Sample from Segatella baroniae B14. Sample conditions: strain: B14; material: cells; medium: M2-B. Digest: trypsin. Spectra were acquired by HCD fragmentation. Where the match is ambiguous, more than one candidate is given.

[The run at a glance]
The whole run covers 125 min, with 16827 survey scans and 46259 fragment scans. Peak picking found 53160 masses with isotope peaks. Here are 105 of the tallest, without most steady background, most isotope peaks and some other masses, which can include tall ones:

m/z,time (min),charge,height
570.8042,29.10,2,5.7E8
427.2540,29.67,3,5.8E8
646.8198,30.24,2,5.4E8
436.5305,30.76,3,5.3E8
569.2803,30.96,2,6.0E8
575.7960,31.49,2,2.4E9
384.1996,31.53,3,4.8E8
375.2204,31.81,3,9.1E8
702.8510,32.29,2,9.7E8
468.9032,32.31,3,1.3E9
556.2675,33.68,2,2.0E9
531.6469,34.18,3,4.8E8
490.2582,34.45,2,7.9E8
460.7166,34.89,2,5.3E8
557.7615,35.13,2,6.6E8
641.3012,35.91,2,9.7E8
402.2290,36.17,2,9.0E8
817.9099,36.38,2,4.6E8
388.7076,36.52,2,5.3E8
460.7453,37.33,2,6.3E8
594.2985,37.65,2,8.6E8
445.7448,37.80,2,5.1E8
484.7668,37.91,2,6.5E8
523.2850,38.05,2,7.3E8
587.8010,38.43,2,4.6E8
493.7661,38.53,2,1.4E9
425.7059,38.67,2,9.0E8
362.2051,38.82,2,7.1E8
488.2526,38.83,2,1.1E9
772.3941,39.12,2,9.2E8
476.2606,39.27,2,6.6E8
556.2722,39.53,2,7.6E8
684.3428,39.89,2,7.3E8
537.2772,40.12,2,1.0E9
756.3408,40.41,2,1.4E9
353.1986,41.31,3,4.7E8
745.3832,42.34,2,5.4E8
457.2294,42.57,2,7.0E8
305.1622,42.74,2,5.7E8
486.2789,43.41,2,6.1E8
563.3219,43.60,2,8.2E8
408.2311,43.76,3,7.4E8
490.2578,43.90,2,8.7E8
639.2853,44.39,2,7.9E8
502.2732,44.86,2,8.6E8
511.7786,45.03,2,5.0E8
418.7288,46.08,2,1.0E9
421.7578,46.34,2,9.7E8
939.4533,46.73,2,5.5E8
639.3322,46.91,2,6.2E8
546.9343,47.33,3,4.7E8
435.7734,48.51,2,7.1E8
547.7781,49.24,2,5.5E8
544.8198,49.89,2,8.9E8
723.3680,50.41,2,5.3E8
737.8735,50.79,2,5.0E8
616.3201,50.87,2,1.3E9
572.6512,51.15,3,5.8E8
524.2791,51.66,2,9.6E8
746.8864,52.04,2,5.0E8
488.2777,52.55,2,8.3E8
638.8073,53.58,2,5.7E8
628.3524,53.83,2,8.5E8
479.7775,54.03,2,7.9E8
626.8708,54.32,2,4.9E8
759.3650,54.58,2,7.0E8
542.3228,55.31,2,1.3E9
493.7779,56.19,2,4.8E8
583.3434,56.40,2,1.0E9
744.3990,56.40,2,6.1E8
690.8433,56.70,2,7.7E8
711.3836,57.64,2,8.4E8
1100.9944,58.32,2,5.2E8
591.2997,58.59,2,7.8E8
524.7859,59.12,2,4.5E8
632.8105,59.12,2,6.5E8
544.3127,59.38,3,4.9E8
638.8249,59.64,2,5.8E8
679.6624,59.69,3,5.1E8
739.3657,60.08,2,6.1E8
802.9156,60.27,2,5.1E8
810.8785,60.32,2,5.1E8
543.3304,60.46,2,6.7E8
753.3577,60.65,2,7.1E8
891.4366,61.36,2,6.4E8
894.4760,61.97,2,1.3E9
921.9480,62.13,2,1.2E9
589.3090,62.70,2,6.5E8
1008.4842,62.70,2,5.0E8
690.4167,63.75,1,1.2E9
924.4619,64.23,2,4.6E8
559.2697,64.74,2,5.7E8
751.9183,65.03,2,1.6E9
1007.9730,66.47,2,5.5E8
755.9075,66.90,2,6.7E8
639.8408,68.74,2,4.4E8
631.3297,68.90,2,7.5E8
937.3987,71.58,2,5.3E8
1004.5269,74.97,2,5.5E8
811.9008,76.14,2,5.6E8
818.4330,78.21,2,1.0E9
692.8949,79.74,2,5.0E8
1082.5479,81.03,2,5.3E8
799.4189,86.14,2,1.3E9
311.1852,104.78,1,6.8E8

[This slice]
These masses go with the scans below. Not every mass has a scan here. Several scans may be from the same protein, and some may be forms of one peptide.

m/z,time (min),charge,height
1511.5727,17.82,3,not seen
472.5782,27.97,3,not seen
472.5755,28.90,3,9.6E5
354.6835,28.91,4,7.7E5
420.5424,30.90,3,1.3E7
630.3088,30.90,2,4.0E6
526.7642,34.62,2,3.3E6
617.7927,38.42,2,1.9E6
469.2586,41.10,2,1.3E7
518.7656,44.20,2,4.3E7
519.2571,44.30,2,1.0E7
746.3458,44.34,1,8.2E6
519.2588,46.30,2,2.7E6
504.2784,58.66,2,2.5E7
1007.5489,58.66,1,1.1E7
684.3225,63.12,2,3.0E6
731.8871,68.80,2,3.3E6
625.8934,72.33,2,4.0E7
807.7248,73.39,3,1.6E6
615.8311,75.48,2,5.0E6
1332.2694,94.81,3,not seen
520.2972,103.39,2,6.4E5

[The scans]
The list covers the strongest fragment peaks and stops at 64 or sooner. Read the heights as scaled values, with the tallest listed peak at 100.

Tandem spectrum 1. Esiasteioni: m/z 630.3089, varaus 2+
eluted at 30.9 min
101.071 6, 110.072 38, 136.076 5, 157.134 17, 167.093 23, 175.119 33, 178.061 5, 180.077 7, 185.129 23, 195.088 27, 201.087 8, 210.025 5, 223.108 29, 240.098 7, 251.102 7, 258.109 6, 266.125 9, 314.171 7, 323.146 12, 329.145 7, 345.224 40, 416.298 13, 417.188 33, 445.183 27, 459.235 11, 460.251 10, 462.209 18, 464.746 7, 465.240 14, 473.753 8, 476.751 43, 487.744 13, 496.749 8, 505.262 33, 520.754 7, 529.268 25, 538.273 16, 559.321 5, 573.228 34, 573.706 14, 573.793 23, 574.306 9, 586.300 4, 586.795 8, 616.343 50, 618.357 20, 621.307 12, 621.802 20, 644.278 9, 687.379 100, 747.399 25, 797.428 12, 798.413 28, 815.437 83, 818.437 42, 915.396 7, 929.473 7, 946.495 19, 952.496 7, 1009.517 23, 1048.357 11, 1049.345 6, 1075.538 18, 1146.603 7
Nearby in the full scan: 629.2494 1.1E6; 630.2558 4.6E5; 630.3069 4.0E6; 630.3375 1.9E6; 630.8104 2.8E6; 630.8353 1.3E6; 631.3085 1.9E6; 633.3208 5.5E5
Explained peaks: y1 (175.119), y3 (345.224), y4 (460.251), y5 (559.321), y6 (616.343), y7 (687.379), y8 (815.437), y9 (952.496), y9^2+ (476.751), y10 (1009.517), y10^2+ (505.262), y11^2+ (586.795), b2 (251.102), b4 (445.183), b6 (644.278), b9 (915.396), y8-H2O (797.428), y8-NH3 (798.413), y10-NH3^2+ (496.749), a2 (223.108), a4 (417.188), precursor-H2O^2+ (621.307), precursor-NH3^2+ (621.802), int(GH-CO) (167.093), int(GH) (195.088), int(HQ) (266.125), int(GHQ) (323.146), imm(Q) (101.071), imm(H) (110.072), imm(Y) (136.076)
Candidate peptides:
- SYGHQAGVDAVR (prob. 0.99)
Probable co-eluting peptide: IAEQAESDKLR, 2+, precursor 630.34. Ions: b2 (185.129), b3 (314.171), y3 (416.298), y5 (618.357), y6 (747.399), y7 (818.437), y8 (946.495), y9 (1075.538)

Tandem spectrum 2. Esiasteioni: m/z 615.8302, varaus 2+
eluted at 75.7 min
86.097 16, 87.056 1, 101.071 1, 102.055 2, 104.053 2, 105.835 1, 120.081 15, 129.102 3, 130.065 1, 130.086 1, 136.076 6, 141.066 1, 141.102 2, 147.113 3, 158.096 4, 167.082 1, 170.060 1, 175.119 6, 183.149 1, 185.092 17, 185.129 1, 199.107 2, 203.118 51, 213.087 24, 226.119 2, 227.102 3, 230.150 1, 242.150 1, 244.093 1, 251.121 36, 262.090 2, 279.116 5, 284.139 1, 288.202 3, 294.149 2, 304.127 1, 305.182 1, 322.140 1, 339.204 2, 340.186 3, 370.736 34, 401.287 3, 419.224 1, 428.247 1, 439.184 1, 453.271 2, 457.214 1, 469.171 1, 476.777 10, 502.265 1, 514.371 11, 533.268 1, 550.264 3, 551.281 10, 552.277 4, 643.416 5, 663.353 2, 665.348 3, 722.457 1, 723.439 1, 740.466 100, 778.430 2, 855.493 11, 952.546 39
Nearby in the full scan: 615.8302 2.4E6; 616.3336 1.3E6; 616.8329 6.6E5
Explained peaks: y1 (175.119), y2 (288.202), y3 (401.287), y4 (514.371), y5 (643.416), y6 (740.466), y6^2+ (370.736), y7 (855.493), y7^2+ (428.247), y8 (952.546), y8^2+ (476.777), b2 (279.116), y6-H2O (722.457), y6-NH3 (723.439), a2 (251.121), int(PD-CO) (185.092), int(PE-CO) (199.107), int(PD) (213.087), int(PE) (227.102), int(PEL) (340.186), int(PDPE) (439.184), int(PELL) (453.271), int(PDPELL) (665.348), imm(L/I) (86.097), imm(E) (102.055), imm(M) (104.053), imm(F) (120.081)
Candidate peptides:
- FMPDPELLIR (prob. 0.99)
Probable co-eluting peptide: IPQLYYGTEILMNGTK, 3+, precursor 614.32. Ions: y1 (147.113), y3 (305.182), b3 (339.204), y4 (419.224), y5 (550.264), y6 (663.353)

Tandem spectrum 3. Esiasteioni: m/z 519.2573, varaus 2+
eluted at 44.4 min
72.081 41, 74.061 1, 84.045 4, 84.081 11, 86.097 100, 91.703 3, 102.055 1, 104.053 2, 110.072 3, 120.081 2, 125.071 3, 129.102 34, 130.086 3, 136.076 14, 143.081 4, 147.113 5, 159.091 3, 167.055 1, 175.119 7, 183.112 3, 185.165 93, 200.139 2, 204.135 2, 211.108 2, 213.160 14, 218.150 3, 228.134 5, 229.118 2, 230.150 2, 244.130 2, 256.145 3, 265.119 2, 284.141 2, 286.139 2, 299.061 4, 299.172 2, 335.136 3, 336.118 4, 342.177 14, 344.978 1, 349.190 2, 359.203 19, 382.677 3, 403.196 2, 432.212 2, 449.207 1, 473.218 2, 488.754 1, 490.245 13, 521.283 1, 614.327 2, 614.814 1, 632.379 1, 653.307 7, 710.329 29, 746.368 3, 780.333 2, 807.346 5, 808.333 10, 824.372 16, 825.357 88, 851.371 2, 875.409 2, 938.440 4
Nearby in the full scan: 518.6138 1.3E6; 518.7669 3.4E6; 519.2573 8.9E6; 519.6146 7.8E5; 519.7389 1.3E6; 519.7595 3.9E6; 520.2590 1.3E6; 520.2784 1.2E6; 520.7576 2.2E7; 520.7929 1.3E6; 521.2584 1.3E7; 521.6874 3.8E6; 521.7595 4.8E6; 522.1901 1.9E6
Explained peaks: y1 (175.119), y3 (359.203), y4 (490.245), y5 (653.307), y6 (710.329), y7 (825.357), y8 (938.440), b2 (213.160), y3-NH3 (342.177), y4-NH3 (473.218), y7-H2O (807.346), y7-NH3 (808.333), a2 (185.165), int(IN[Deamidated]) (229.118), int(IN[Deamidated]G) (286.139), int(N[Deamidated]GY) (336.118), imm(V) (72.081), imm(L/I) (86.097), imm(M) (104.053), imm(Y) (136.076)
Candidate peptides:
- VIN[Deamidated]GYMPSR (prob. 0.99)

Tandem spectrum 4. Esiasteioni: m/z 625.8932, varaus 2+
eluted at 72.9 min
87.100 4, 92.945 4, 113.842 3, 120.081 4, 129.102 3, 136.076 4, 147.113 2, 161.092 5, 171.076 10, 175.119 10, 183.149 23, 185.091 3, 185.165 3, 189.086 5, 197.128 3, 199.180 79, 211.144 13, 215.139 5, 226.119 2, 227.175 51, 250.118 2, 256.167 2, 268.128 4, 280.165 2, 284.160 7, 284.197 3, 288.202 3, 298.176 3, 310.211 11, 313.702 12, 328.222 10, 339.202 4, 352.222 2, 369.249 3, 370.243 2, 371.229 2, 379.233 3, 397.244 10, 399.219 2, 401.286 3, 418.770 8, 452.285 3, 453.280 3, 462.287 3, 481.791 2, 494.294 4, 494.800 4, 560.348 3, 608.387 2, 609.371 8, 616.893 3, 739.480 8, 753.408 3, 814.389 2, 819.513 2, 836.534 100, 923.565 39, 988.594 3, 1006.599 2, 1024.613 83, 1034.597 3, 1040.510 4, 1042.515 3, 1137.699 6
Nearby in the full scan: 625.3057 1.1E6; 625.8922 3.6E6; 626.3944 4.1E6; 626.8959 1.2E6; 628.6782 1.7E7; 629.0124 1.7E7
Explained peaks: y1 (175.119), y2 (288.202), y3 (401.286), y5^2+ (313.702), y6 (739.480), y6^2+ (370.243), y7 (836.534), y7^2+ (418.770), y8 (923.565), y8^2+ (462.287), y9 (1024.613), y10 (1137.699), b2 (227.175), b3 (328.222), y5-NH3 (609.371), y7-NH3 (819.513), y8-H2O^2+ (453.280), y9-H2O (1006.599), y10-H2O^2+ (560.348), b3-H2O (310.211), b4-H2O (397.244), b5-H2O (494.294), a2 (199.180), precursor-H2O^2+ (616.893), int(TS-CO) (161.092), int(TS-H2O) (171.076), int(PI-CO) (183.149), int(SP) (185.091), int(TS) (189.086), int(LT-H2O) (197.128), int(PI) (211.144), int(LT) (215.139), int(PQ) (226.119), int(SPI-H2O) (280.165), int(SPI) (298.176), int(IPQ) (339.202), int(IPQL) (452.285)
Candidate peptides:
- ILTSPIPQLIR (prob. 0.99)

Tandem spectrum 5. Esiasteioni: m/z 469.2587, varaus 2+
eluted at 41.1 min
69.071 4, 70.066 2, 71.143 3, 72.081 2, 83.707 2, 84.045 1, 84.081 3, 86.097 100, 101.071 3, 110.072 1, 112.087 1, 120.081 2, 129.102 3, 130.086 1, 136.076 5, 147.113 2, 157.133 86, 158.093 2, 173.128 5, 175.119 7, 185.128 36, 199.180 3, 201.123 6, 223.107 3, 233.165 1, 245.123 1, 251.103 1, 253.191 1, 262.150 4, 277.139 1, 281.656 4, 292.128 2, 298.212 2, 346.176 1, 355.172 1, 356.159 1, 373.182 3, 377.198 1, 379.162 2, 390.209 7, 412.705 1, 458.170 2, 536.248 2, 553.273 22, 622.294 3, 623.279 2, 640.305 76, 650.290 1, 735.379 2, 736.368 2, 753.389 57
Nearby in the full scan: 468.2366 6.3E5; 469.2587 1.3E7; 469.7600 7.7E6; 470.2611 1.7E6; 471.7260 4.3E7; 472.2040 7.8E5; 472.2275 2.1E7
Explained peaks: y1 (175.119), y2 (262.150), y3 (390.209), y4 (553.273), y4^2+ (277.139), y5 (640.305), y6 (753.389), y6^2+ (377.198), b2 (185.128), b3 (298.212), y1-NH3 (158.093), y2-NH3 (245.123), y3-NH3 (373.182), y4-NH3 (536.248), y5-H2O (622.294), y5-NH3 (623.279), y6-H2O (735.379), y6-NH3 (736.368), a2 (157.133), int(IS-CO) (173.128), int(IS) (201.123), int(SY-CO) (223.107), int(SY) (251.103), int(YQ) (292.128), int(SYQ) (379.162), imm(Q-NH3) (84.045), imm(L/I) (86.097), imm(Q) (101.071), imm(R-NH3) (112.087), imm(Y) (136.076)
Candidate peptides:
- AIISYQSR (prob. 0.99)

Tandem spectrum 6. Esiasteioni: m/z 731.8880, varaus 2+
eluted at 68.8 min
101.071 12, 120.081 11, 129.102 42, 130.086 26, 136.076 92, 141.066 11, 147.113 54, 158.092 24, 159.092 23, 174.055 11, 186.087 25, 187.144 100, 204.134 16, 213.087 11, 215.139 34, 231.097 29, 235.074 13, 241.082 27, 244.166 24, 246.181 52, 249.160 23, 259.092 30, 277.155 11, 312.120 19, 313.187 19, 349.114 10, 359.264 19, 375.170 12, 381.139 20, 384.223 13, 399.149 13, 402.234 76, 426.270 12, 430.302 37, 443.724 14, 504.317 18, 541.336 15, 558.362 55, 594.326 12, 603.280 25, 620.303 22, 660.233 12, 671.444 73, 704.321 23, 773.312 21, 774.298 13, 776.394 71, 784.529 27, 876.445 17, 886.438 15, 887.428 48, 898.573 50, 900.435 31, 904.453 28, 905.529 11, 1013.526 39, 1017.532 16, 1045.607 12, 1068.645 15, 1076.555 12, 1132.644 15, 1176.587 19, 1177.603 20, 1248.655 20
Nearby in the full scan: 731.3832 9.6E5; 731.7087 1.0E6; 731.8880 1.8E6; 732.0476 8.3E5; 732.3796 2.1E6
Explained peaks: y1 (147.113), y2 (246.181), y3 (359.264), y4 (430.302), y5 (558.362), y6 (671.444), y7 (784.529), y8 (898.573), y9 (1045.607), y10 (1132.644), b2 (259.092), y1-H2O (129.102), y1-NH3 (130.086), y5-NH3 (541.336), y10-CH4SO (1068.645), b2-H2O (241.082), b3-H2O (312.120), b4-H2O (399.149), b6-H2O (660.233), b7-H2O (773.312), b7-NH3 (774.298), a2 (231.097), int(IQA) (313.187), int(SM[Oxidation]N) (349.114), int(M[Oxidation]NL) (375.170), int(LIQA) (426.270), imm(Q) (101.071)
Candidate peptides:
- EEASM[Oxidation]NLIQAIVK with an M+1 precursor (prob. 0.90)

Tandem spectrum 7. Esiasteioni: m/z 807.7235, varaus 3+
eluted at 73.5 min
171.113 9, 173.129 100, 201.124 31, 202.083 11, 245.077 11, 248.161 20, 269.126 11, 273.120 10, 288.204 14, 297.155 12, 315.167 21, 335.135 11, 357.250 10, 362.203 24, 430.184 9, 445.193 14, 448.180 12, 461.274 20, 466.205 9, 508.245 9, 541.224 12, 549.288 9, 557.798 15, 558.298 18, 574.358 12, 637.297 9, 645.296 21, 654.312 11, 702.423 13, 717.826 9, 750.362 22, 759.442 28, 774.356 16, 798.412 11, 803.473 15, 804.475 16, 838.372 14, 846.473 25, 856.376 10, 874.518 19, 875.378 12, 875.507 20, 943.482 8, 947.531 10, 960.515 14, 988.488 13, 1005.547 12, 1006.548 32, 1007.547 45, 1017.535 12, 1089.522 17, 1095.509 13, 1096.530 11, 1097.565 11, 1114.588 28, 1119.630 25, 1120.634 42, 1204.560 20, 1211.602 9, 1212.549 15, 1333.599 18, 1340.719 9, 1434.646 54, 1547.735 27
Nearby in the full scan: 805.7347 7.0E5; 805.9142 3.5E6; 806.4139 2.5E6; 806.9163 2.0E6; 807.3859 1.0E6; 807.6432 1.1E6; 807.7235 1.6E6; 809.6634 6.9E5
Explained peaks: y2 (248.161), y4 (508.245), y5 (645.296), y6 (774.356), y8 (988.488), y9 (1089.522), y10 (1204.560), y11 (1333.599), y12 (1434.646), y12^2+ (717.826), y13 (1547.735), b2 (201.124), b4 (445.193), b6-H2O (654.312), a2 (173.129), int(INS-H2O) (297.155), int(INS) (315.167)
Candidate peptides:
- SIEDINSLITEDTLTEHMETK with an M+2 precursor (prob. 0.98)

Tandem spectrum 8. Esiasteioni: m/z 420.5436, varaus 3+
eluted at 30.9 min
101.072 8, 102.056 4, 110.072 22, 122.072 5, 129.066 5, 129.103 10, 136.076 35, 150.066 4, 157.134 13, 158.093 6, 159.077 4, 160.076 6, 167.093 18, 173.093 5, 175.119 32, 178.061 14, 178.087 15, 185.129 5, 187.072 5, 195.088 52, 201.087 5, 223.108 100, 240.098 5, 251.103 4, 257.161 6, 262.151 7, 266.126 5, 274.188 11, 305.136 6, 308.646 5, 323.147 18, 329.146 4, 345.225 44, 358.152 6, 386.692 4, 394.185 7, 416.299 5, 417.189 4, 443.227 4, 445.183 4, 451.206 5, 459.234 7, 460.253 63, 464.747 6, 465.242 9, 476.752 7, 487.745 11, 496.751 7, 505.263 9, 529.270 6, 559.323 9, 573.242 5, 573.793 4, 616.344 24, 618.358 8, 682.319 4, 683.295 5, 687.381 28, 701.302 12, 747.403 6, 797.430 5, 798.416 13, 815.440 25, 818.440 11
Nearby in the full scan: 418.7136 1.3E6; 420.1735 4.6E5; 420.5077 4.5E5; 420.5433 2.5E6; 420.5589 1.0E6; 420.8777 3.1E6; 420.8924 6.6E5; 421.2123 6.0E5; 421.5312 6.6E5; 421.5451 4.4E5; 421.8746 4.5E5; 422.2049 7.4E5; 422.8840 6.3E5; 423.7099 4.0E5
The same neutral mass as scan 1, at another charge and at about the same time. The peaks in common include scan 1's y3, y4, y5, y6, y7, y8, y9^2+ and y10^2+.
Explained peaks: y1 (175.119), y2 (274.188), y3 (345.225), y4 (460.253), y5 (559.323), y6 (616.344), y7 (687.381), y8 (815.440), y9^2+ (476.752), y10^2+ (505.263), b2 (251.103), b4 (445.183), b5 (573.242), b7 (701.302), y1-NH3 (158.093), y2-NH3 (257.161), y4-NH3 (443.227), y8-H2O (797.430), y8-NH3 (798.416), y10-NH3^2+ (496.751), b7-H2O (683.295), a2 (223.108), a4 (417.189), int(AG) (129.066), int(DA-CO) (159.077), int(GH-CO) (167.093), int(DA) (187.072), int(GH) (195.088), int(HQ) (266.126), int(GHQ) (323.147), int(YGH) (358.152), int(GHQA) (394.185), imm(Q) (101.072), imm(H) (110.072), imm(Y) (136.076)
Candidate peptides:
- SYGHQAGVDAVR (prob. 0.99)
Probable co-eluting peptide: IAEQAESDKLR, 3+, precursor 420.56. Ions: b2 (185.129), y3 (416.299), y5 (618.358), y6 (747.403), y7 (818.440)

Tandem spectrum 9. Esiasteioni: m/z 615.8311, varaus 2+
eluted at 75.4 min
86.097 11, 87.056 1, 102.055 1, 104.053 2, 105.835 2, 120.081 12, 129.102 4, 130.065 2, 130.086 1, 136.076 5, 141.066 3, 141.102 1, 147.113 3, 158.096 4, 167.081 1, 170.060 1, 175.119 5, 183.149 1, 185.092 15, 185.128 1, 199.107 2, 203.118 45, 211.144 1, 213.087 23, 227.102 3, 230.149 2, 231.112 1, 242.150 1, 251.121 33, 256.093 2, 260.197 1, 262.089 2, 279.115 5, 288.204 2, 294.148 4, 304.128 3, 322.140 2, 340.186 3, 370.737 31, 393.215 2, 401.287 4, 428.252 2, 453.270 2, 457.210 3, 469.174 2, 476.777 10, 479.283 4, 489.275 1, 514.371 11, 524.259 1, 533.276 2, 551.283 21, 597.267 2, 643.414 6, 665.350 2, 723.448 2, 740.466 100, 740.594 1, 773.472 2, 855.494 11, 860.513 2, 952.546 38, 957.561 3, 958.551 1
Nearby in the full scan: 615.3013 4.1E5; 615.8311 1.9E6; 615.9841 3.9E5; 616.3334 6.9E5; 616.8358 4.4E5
The same precursor as scan 2 and at about the same time. Shared peaks include scan 2's y4, y5, y6, y6^2+, y7, y7^2+, y8 and y8^2+.
Explained peaks: y1 (175.119), y2 (288.204), y3 (401.287), y4 (514.371), y5 (643.414), y6 (740.466), y6^2+ (370.737), y7 (855.494), y7^2+ (428.252), y8 (952.546), y8^2+ (476.777), b2 (279.115), a2 (251.121), int(PD-CO) (185.092), int(PE-CO) (199.107), int(PD) (213.087), int(PE) (227.102), int(PEL) (340.186), int(PELL) (453.270), int(PDPELL) (665.350), imm(L/I) (86.097), imm(E) (102.055), imm(M) (104.053), imm(F) (120.081)
Candidate peptides:
- FMPDPELLIR (prob. 0.99)

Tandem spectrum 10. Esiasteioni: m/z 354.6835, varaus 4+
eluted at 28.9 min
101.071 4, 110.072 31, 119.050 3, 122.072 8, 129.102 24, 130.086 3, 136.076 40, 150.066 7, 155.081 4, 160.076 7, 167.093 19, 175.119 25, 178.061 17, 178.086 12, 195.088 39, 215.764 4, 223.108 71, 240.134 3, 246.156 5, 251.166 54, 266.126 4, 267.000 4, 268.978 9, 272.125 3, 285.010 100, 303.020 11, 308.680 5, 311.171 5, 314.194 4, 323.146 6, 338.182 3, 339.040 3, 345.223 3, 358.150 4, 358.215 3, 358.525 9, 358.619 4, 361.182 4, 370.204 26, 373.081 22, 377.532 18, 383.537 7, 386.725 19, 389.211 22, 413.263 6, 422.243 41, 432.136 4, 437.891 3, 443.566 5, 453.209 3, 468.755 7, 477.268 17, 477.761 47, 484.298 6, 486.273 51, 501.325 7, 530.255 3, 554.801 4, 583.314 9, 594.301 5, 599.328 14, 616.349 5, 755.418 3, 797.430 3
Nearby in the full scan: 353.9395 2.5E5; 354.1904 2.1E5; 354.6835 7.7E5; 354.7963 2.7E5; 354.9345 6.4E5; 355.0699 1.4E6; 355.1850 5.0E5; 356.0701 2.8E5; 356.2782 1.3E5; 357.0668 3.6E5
Compared with scan 8, this peptide measures about 156.10 Da heavier. Recurring here: scan 8's y1. Shifted by that mass, divided by the ion's charge: scan 8's y3 to 501.325 (y4 here), y4 to 616.349 (y5 here), y9^2+ to 554.801 (y10^2+ here), y10^2+ to 583.314 (y11^2+ here).
Explained peaks: y1 (175.119), y4 (501.325), y4^2+ (251.166), y5 (616.349), y5^2+ (308.680), y6^2+ (358.215), y7^2+ (386.725), y8^2+ (422.243), y9^2+ (486.273), y10^2+ (554.801), y10^3+ (370.204), y11^2+ (583.314), y11^3+ (389.211), y12^3+ (443.566), y2-NH3 (314.194), y3-NH3 (413.263), y4-NH3 (484.298), y5-NH3 (599.328), y7-NH3 (755.418), y9-H2O^2+ (477.268), y9-NH3^2+ (477.761), a2 (223.108), int(GH-CO) (167.093), int(GH) (195.088), int(HQ) (266.126), int(GVD) (272.125), int(GHQ) (323.146), int(YGH) (358.150), imm(Q) (101.071), imm(H) (110.072), imm(Y) (136.076)
Candidate peptides:
- SYGHQAGVDAVRR (prob. 0.99)

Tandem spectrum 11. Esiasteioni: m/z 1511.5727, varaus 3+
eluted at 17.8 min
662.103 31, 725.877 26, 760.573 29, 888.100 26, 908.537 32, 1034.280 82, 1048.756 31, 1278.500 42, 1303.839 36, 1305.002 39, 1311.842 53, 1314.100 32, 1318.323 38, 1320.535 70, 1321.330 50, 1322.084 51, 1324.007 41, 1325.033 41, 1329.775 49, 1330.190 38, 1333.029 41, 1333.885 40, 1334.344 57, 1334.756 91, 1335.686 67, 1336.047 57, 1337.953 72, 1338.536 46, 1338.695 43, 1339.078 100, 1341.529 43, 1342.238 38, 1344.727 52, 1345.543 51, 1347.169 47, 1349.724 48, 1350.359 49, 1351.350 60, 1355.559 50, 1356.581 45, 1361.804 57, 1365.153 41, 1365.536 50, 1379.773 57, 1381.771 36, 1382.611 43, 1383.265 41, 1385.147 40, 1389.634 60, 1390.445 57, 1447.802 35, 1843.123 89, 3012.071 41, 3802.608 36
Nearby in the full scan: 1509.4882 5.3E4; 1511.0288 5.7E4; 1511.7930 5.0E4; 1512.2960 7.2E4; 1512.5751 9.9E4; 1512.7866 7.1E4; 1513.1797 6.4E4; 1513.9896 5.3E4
Explained peaks: no assignments
Candidate peptides: none found

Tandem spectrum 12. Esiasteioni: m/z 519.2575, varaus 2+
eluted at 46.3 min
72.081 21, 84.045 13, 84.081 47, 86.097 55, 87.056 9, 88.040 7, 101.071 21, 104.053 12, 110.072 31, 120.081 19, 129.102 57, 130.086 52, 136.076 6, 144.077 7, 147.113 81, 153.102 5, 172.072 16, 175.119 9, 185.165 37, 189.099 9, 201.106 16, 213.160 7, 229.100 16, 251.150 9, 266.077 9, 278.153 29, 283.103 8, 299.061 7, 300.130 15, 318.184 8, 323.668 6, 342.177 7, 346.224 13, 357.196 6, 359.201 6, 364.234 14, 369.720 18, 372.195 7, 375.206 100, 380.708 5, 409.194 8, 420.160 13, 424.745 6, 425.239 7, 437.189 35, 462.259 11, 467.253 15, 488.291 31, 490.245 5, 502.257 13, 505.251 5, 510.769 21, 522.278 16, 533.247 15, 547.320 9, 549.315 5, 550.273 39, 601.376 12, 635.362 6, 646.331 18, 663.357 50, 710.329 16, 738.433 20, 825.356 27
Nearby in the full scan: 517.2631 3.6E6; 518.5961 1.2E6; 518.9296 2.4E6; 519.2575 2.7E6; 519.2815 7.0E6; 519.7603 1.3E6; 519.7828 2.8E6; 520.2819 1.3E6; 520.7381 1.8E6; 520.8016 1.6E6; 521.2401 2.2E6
Same precursor as scan 3, but 2 min later. Shared peaks include that scan's b2, y1, y3, y4, y6 and y7.
Explained peaks: y1 (175.119), y3 (359.201), y4 (490.245), y6 (710.329), y7 (825.356), b2 (213.160), y3-NH3 (342.177), a2 (185.165), imm(V) (72.081), imm(L/I) (86.097), imm(M) (104.053), imm(Y) (136.076)
Candidate peptides:
- VIN[Deamidated]GYMPSR (prob. 0.75)

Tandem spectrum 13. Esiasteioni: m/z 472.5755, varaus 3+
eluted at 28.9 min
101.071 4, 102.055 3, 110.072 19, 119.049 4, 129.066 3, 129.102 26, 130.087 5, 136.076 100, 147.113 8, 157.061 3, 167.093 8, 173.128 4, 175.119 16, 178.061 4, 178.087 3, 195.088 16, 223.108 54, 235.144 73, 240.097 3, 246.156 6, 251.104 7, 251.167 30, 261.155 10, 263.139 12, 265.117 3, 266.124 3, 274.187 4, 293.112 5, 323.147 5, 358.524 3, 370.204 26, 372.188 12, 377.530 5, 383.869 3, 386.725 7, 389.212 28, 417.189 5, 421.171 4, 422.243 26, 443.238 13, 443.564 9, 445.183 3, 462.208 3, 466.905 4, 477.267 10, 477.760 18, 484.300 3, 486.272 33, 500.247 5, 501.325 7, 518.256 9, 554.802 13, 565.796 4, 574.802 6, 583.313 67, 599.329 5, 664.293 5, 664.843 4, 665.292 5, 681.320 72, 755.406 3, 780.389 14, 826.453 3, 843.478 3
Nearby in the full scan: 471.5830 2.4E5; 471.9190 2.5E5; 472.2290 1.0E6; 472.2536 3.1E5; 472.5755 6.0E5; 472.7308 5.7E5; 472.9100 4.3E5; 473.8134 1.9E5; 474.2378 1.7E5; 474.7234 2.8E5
The same neutral mass as scan 10, in a different charge state and at about the same time. The peaks in common include that scan's y4^2+, y7^2+, y8^2+, y9^2+, y10^2+, y10^3+, y11^2+ and y12^3+.
Explained peaks: y1 (175.119), y4 (501.325), y4^2+ (251.167), y7^2+ (386.725), y8 (843.478), y8^2+ (422.243), y9^2+ (486.272), y10^2+ (554.802), y10^3+ (370.204), y11^2+ (583.313), y12^2+ (664.843), y12^3+ (443.564), b2 (251.104), b4 (445.183), y4-NH3 (484.300), y5-NH3 (599.329), y8-NH3 (826.453), y9-H2O^2+ (477.267), y9-NH3^2+ (477.760), y11-NH3^2+ (574.802), a2 (223.108), a4 (417.189), precursor-NH3^3+ (466.905), int(AG) (129.066), int(GH-CO) (167.093), int(GH) (195.088), int(HQ) (266.124), int(GHQ) (323.147), imm(Q) (101.071), imm(H) (110.072), imm(Y) (136.076)
Candidate peptides:
- SYGHQAGVDAVRR (prob. 0.99)
Probable co-eluting peptide: YVYEQNK, 2+, precursor 472.23. Ions: y1 (147.113), y2 (261.155), b2 (263.139), y3 (389.212), y4 (518.256), y5 (681.320), y6 (780.389)

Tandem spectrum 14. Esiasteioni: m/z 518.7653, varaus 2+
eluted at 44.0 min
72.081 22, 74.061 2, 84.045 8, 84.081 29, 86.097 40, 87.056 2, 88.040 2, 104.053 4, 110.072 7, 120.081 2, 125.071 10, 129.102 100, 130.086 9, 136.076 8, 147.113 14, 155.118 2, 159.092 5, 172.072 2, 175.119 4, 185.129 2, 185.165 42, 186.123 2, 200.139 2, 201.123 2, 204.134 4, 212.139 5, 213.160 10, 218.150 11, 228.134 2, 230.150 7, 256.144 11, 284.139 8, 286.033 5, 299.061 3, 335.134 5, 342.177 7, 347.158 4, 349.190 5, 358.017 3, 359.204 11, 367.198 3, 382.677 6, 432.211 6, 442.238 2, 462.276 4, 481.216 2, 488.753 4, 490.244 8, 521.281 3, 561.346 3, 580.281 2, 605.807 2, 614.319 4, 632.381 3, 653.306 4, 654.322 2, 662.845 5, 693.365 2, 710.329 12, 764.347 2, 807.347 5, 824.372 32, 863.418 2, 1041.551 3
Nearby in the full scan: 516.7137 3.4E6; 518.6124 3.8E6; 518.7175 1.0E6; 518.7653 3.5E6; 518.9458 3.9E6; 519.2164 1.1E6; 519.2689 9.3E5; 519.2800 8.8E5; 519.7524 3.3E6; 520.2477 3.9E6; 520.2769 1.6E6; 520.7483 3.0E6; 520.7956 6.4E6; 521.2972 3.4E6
Relative to scan 3, the neutral mass is about 0.98 Da lighter. Recurring here: that scan's b2, y1, y3, y4, y5 and y6. Shifted by that mass: scan 3's y7 to 824.372.
Explained peaks: y1 (175.119), y3 (359.204), y4 (490.244), y5 (653.306), y6 (710.329), y7 (824.372), b2 (213.160), y3-NH3 (342.177), y6-NH3^2+ (347.158), y7-NH3 (807.347), b4-NH3 (367.198), a2 (185.165), int(NGY) (335.134), imm(V) (72.081), imm(L/I) (86.097), imm(N) (87.056), imm(M) (104.053), imm(Y) (136.076)
Candidate peptides:
- VINGYMPSR (prob. 0.99)
Probable co-eluting peptide: TKPWGTNHAVLMAK, 3+, precursor 518.61. Ions: y1 (147.113), y2 (218.150), b2 (230.150), y3 (349.190), y4 (462.276), y5 (561.346), y6 (632.381), y10 (1041.551)

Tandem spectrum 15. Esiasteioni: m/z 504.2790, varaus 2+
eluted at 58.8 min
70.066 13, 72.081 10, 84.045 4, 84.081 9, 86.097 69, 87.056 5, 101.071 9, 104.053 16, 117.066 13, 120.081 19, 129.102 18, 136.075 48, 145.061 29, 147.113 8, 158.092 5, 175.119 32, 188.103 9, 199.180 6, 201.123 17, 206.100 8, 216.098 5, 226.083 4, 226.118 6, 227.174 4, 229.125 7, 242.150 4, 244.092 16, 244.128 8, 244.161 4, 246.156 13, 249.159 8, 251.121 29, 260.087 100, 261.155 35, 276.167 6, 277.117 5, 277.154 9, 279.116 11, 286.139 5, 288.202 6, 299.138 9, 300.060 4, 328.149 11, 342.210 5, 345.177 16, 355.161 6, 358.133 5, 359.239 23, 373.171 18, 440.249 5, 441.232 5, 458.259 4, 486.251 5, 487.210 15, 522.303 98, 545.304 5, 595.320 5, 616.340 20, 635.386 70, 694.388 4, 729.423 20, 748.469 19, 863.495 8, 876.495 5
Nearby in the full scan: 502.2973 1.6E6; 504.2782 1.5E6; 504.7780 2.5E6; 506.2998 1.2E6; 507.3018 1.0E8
Explained peaks: y1 (175.119), y2 (246.156), y3 (359.239), y4 (522.303), y5 (635.386), y6 (748.469), y7 (863.495), b2 (145.061), b3 (260.087), b4 (373.171), b5 (486.251), y1-NH3 (158.092), y3-NH3 (342.210), b4-H2O (355.161), a2 (117.066), a4 (345.177), a5 (458.259), int(LL-CO) (199.180), int(LL) (227.174), int(LY-CO) (249.159), int(LY) (277.154), int(GDL) (286.139), imm(L/I) (86.097), imm(Y) (136.075)
Candidate peptides:
- SGDLLYIAR (prob. 0.99)

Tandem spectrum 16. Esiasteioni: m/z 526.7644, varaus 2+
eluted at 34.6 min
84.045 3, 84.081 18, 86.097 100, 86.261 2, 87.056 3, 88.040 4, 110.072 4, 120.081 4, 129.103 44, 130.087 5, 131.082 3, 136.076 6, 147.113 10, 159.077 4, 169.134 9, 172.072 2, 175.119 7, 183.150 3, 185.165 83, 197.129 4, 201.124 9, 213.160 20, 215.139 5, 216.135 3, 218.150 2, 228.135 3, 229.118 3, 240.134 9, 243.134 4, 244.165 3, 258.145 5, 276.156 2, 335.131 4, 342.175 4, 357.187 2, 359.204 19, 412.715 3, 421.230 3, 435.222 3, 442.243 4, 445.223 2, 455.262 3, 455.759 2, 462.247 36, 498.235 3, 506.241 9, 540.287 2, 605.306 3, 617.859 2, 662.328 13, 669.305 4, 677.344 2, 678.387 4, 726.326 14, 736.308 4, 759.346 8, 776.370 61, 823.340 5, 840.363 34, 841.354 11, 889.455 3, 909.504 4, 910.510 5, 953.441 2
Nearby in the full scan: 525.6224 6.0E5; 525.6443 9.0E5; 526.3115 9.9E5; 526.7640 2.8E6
Relative to scan 14, the neutral mass is about 16.00 Da heavier. Shared peaks include scan 14's b2, y1 and y3. Moved by the same mass: scan 14's y4 to 506.241, y5 to 669.305, y6 to 726.326, y7 to 840.363.
Explained peaks: y1 (175.119), y3 (359.204), y4 (506.241), y5 (669.305), y6 (726.326), y7 (840.363), b2 (213.160), y3-NH3 (342.175), y4-CH4SO (442.243), y5-CH4SO (605.306), y6-CH4SO (662.328), y7-CH4SO (776.370), y7-NH3 (823.340), y8-CH4SO (889.455), a2 (185.165), int(NG) (172.072), int(IN) (228.135), imm(L/I) (86.097), imm(N) (87.056), imm(Y) (136.076)
Candidate peptides:
- VINGYM[Oxidation]PSR (prob. 0.99)

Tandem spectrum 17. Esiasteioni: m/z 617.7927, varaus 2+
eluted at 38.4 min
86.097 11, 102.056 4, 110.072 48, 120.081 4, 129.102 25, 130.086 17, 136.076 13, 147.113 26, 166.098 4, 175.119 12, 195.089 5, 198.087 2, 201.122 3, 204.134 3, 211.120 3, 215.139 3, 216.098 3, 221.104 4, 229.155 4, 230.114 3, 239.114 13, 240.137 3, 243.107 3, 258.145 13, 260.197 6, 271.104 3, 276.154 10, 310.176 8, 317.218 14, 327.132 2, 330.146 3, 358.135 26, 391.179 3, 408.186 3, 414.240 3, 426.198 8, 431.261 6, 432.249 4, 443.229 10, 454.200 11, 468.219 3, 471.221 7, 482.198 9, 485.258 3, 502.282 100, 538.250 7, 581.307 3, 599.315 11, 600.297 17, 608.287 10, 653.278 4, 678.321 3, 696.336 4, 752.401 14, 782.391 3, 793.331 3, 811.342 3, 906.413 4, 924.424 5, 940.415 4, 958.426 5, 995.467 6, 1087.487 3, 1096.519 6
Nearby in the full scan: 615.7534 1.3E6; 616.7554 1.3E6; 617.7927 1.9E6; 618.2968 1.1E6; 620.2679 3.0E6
Explained peaks: no assignments
Candidate peptides: unidentified

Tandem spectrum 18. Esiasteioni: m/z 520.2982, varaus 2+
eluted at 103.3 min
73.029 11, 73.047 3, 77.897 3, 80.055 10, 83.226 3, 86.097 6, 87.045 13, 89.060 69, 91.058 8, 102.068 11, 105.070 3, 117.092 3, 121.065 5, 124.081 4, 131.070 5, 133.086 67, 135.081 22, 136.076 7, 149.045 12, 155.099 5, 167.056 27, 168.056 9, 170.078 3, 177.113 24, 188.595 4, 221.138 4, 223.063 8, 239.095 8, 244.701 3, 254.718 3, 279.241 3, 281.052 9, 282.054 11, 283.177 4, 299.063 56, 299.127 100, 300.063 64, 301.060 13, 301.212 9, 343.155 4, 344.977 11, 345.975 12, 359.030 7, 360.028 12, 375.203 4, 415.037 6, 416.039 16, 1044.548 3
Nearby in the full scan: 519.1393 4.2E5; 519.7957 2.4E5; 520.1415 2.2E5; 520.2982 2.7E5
Explained peaks: no assignments
Candidate peptides: unknown

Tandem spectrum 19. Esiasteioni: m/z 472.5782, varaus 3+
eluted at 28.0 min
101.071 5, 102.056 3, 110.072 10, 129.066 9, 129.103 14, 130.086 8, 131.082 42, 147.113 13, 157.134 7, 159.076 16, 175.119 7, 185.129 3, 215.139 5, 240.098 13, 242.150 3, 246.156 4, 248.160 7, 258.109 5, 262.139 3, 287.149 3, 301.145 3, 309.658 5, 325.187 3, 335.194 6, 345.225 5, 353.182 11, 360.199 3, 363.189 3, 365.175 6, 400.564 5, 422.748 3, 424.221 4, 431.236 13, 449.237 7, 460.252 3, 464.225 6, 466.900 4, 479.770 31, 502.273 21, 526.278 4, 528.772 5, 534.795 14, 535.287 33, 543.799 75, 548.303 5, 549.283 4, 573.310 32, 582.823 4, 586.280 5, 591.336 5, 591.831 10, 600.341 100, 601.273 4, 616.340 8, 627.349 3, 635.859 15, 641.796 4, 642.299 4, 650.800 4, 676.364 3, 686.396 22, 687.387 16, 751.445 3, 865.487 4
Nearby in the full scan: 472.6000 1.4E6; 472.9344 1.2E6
Against scan 8, the neutral mass is about 156.10 Da heavier. Shared peaks include that scan's y1, y3, y4 and y6.
Explained peaks: y1 (175.119), y3 (345.225), y4 (460.252), y6 (616.340), b4 (464.225), b5^2+ (301.145), b6^2+ (365.175), precursor-NH3^3+ (466.900), imm(Q) (101.071), imm(H) (110.072)
Candidate peptides:
- RSYGHQAGVDAVR (prob. 0.85)

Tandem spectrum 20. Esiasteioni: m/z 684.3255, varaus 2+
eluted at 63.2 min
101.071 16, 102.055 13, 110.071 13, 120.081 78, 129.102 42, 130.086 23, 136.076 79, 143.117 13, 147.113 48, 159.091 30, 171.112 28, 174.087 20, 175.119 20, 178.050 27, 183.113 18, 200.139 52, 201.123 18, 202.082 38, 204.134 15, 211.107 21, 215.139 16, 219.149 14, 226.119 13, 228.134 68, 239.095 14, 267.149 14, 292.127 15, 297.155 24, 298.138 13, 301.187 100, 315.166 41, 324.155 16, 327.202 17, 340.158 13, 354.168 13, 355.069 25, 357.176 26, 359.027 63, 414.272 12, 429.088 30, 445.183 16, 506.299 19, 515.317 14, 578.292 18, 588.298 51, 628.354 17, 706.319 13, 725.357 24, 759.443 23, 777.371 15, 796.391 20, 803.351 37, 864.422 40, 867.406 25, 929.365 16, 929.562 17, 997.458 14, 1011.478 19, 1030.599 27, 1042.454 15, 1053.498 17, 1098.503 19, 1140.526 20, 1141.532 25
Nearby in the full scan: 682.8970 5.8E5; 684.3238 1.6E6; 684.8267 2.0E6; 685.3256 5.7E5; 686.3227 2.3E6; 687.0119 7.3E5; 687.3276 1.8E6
Explained peaks: y1 (147.113), y5 (588.298), y8 (1011.478), y9 (1140.526), b2 (228.134), b3 (357.176), y1-H2O (129.102), y1-NH3 (130.086), b2-NH3 (211.107), a2 (200.139), imm(Q) (101.071), imm(E) (102.055), imm(F) (120.081), y9 iso1 (1141.532)
Candidate peptides:
- NLEFFEPDTQK (prob. 0.99)

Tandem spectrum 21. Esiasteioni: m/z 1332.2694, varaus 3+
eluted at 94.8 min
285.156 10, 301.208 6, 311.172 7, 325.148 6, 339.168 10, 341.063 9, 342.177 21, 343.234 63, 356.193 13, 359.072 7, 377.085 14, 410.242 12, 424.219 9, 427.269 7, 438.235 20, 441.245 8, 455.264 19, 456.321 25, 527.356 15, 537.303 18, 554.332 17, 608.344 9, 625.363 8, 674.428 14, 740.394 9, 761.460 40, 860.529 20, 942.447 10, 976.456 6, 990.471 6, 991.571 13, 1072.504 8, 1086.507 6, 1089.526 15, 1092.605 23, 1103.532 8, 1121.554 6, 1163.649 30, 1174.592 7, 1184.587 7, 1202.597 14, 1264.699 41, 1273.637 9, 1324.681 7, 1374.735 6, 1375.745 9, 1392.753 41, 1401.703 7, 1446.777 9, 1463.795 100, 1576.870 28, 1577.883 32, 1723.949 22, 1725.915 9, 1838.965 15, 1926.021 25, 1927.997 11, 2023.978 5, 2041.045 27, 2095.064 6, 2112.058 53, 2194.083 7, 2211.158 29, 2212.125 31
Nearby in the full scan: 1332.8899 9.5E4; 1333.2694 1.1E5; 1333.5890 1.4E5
Explained peaks: no assignments
Candidate peptides: unidentified

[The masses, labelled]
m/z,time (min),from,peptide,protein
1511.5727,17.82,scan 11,unknown,-
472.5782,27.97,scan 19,RSYGHQAGVDAVR,uppS
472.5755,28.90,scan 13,SYGHQAGVDAVRR,uppS
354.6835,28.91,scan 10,SYGHQAGVDAVRR,uppS
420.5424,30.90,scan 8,SYGHQAGVDAVR,uppS
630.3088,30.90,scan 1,SYGHQAGVDAVR,uppS
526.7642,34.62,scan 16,VINGYM[Oxidation]PSR,Putative alkaline phosphatase (D8E0H0)
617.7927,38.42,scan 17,unknown,-
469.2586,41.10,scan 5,AIISYQSR,uppS
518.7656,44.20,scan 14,VINGYMPSR,Putative alkaline phosphatase (D8E0H0)
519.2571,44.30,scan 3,VIN[Deamidated]GYMPSR,Putative alkaline phosphatase (D8E0H0)
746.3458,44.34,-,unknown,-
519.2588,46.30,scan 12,VIN[Deamidated]GYMPSR (uncertain),"Putative alkaline phosphatase (D8E0H0), if the peptide is right"
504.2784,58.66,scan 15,SGDLLYIAR,Putative alkaline phosphatase (D8E0H0)
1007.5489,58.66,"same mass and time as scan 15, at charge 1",SGDLLYIAR,Putative alkaline phosphatase (D8E0H0)
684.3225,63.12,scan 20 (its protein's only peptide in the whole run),NLEFFEPDTQK,dxr (rests on one peptide)
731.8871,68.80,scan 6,EEASM[Oxidation]NLIQAIVK with an M+1 precursor,pepP
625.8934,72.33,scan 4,ILTSPIPQLIR,Putative alkaline phosphatase (D8E0H0)
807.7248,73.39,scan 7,SIEDINSLITEDTLTEHMETK with an M+2 precursor,uppS
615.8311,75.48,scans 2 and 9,FMPDPELLIR,uppS
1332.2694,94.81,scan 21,unknown,-
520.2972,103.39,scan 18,unknown,-

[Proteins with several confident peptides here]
- Scans 1, 2, 5, 7, 8, 9, 10, 13 and 19: 6 peptides of Isoprenyl transferase (uppS, D8DZS1, Segatella baroniae). These scans cover residues 32-45, 159-189 and 227-234 of its 256 residues.
- Scans 3, 4, 14, 15 and 16: 3 peptides of Putative alkaline phosphatase (PBR_0795, D8E0H0, Segatella baroniae). These scans cover residues 390-400 and 403-420 of its 495 residues. Scan 12 may belong here too.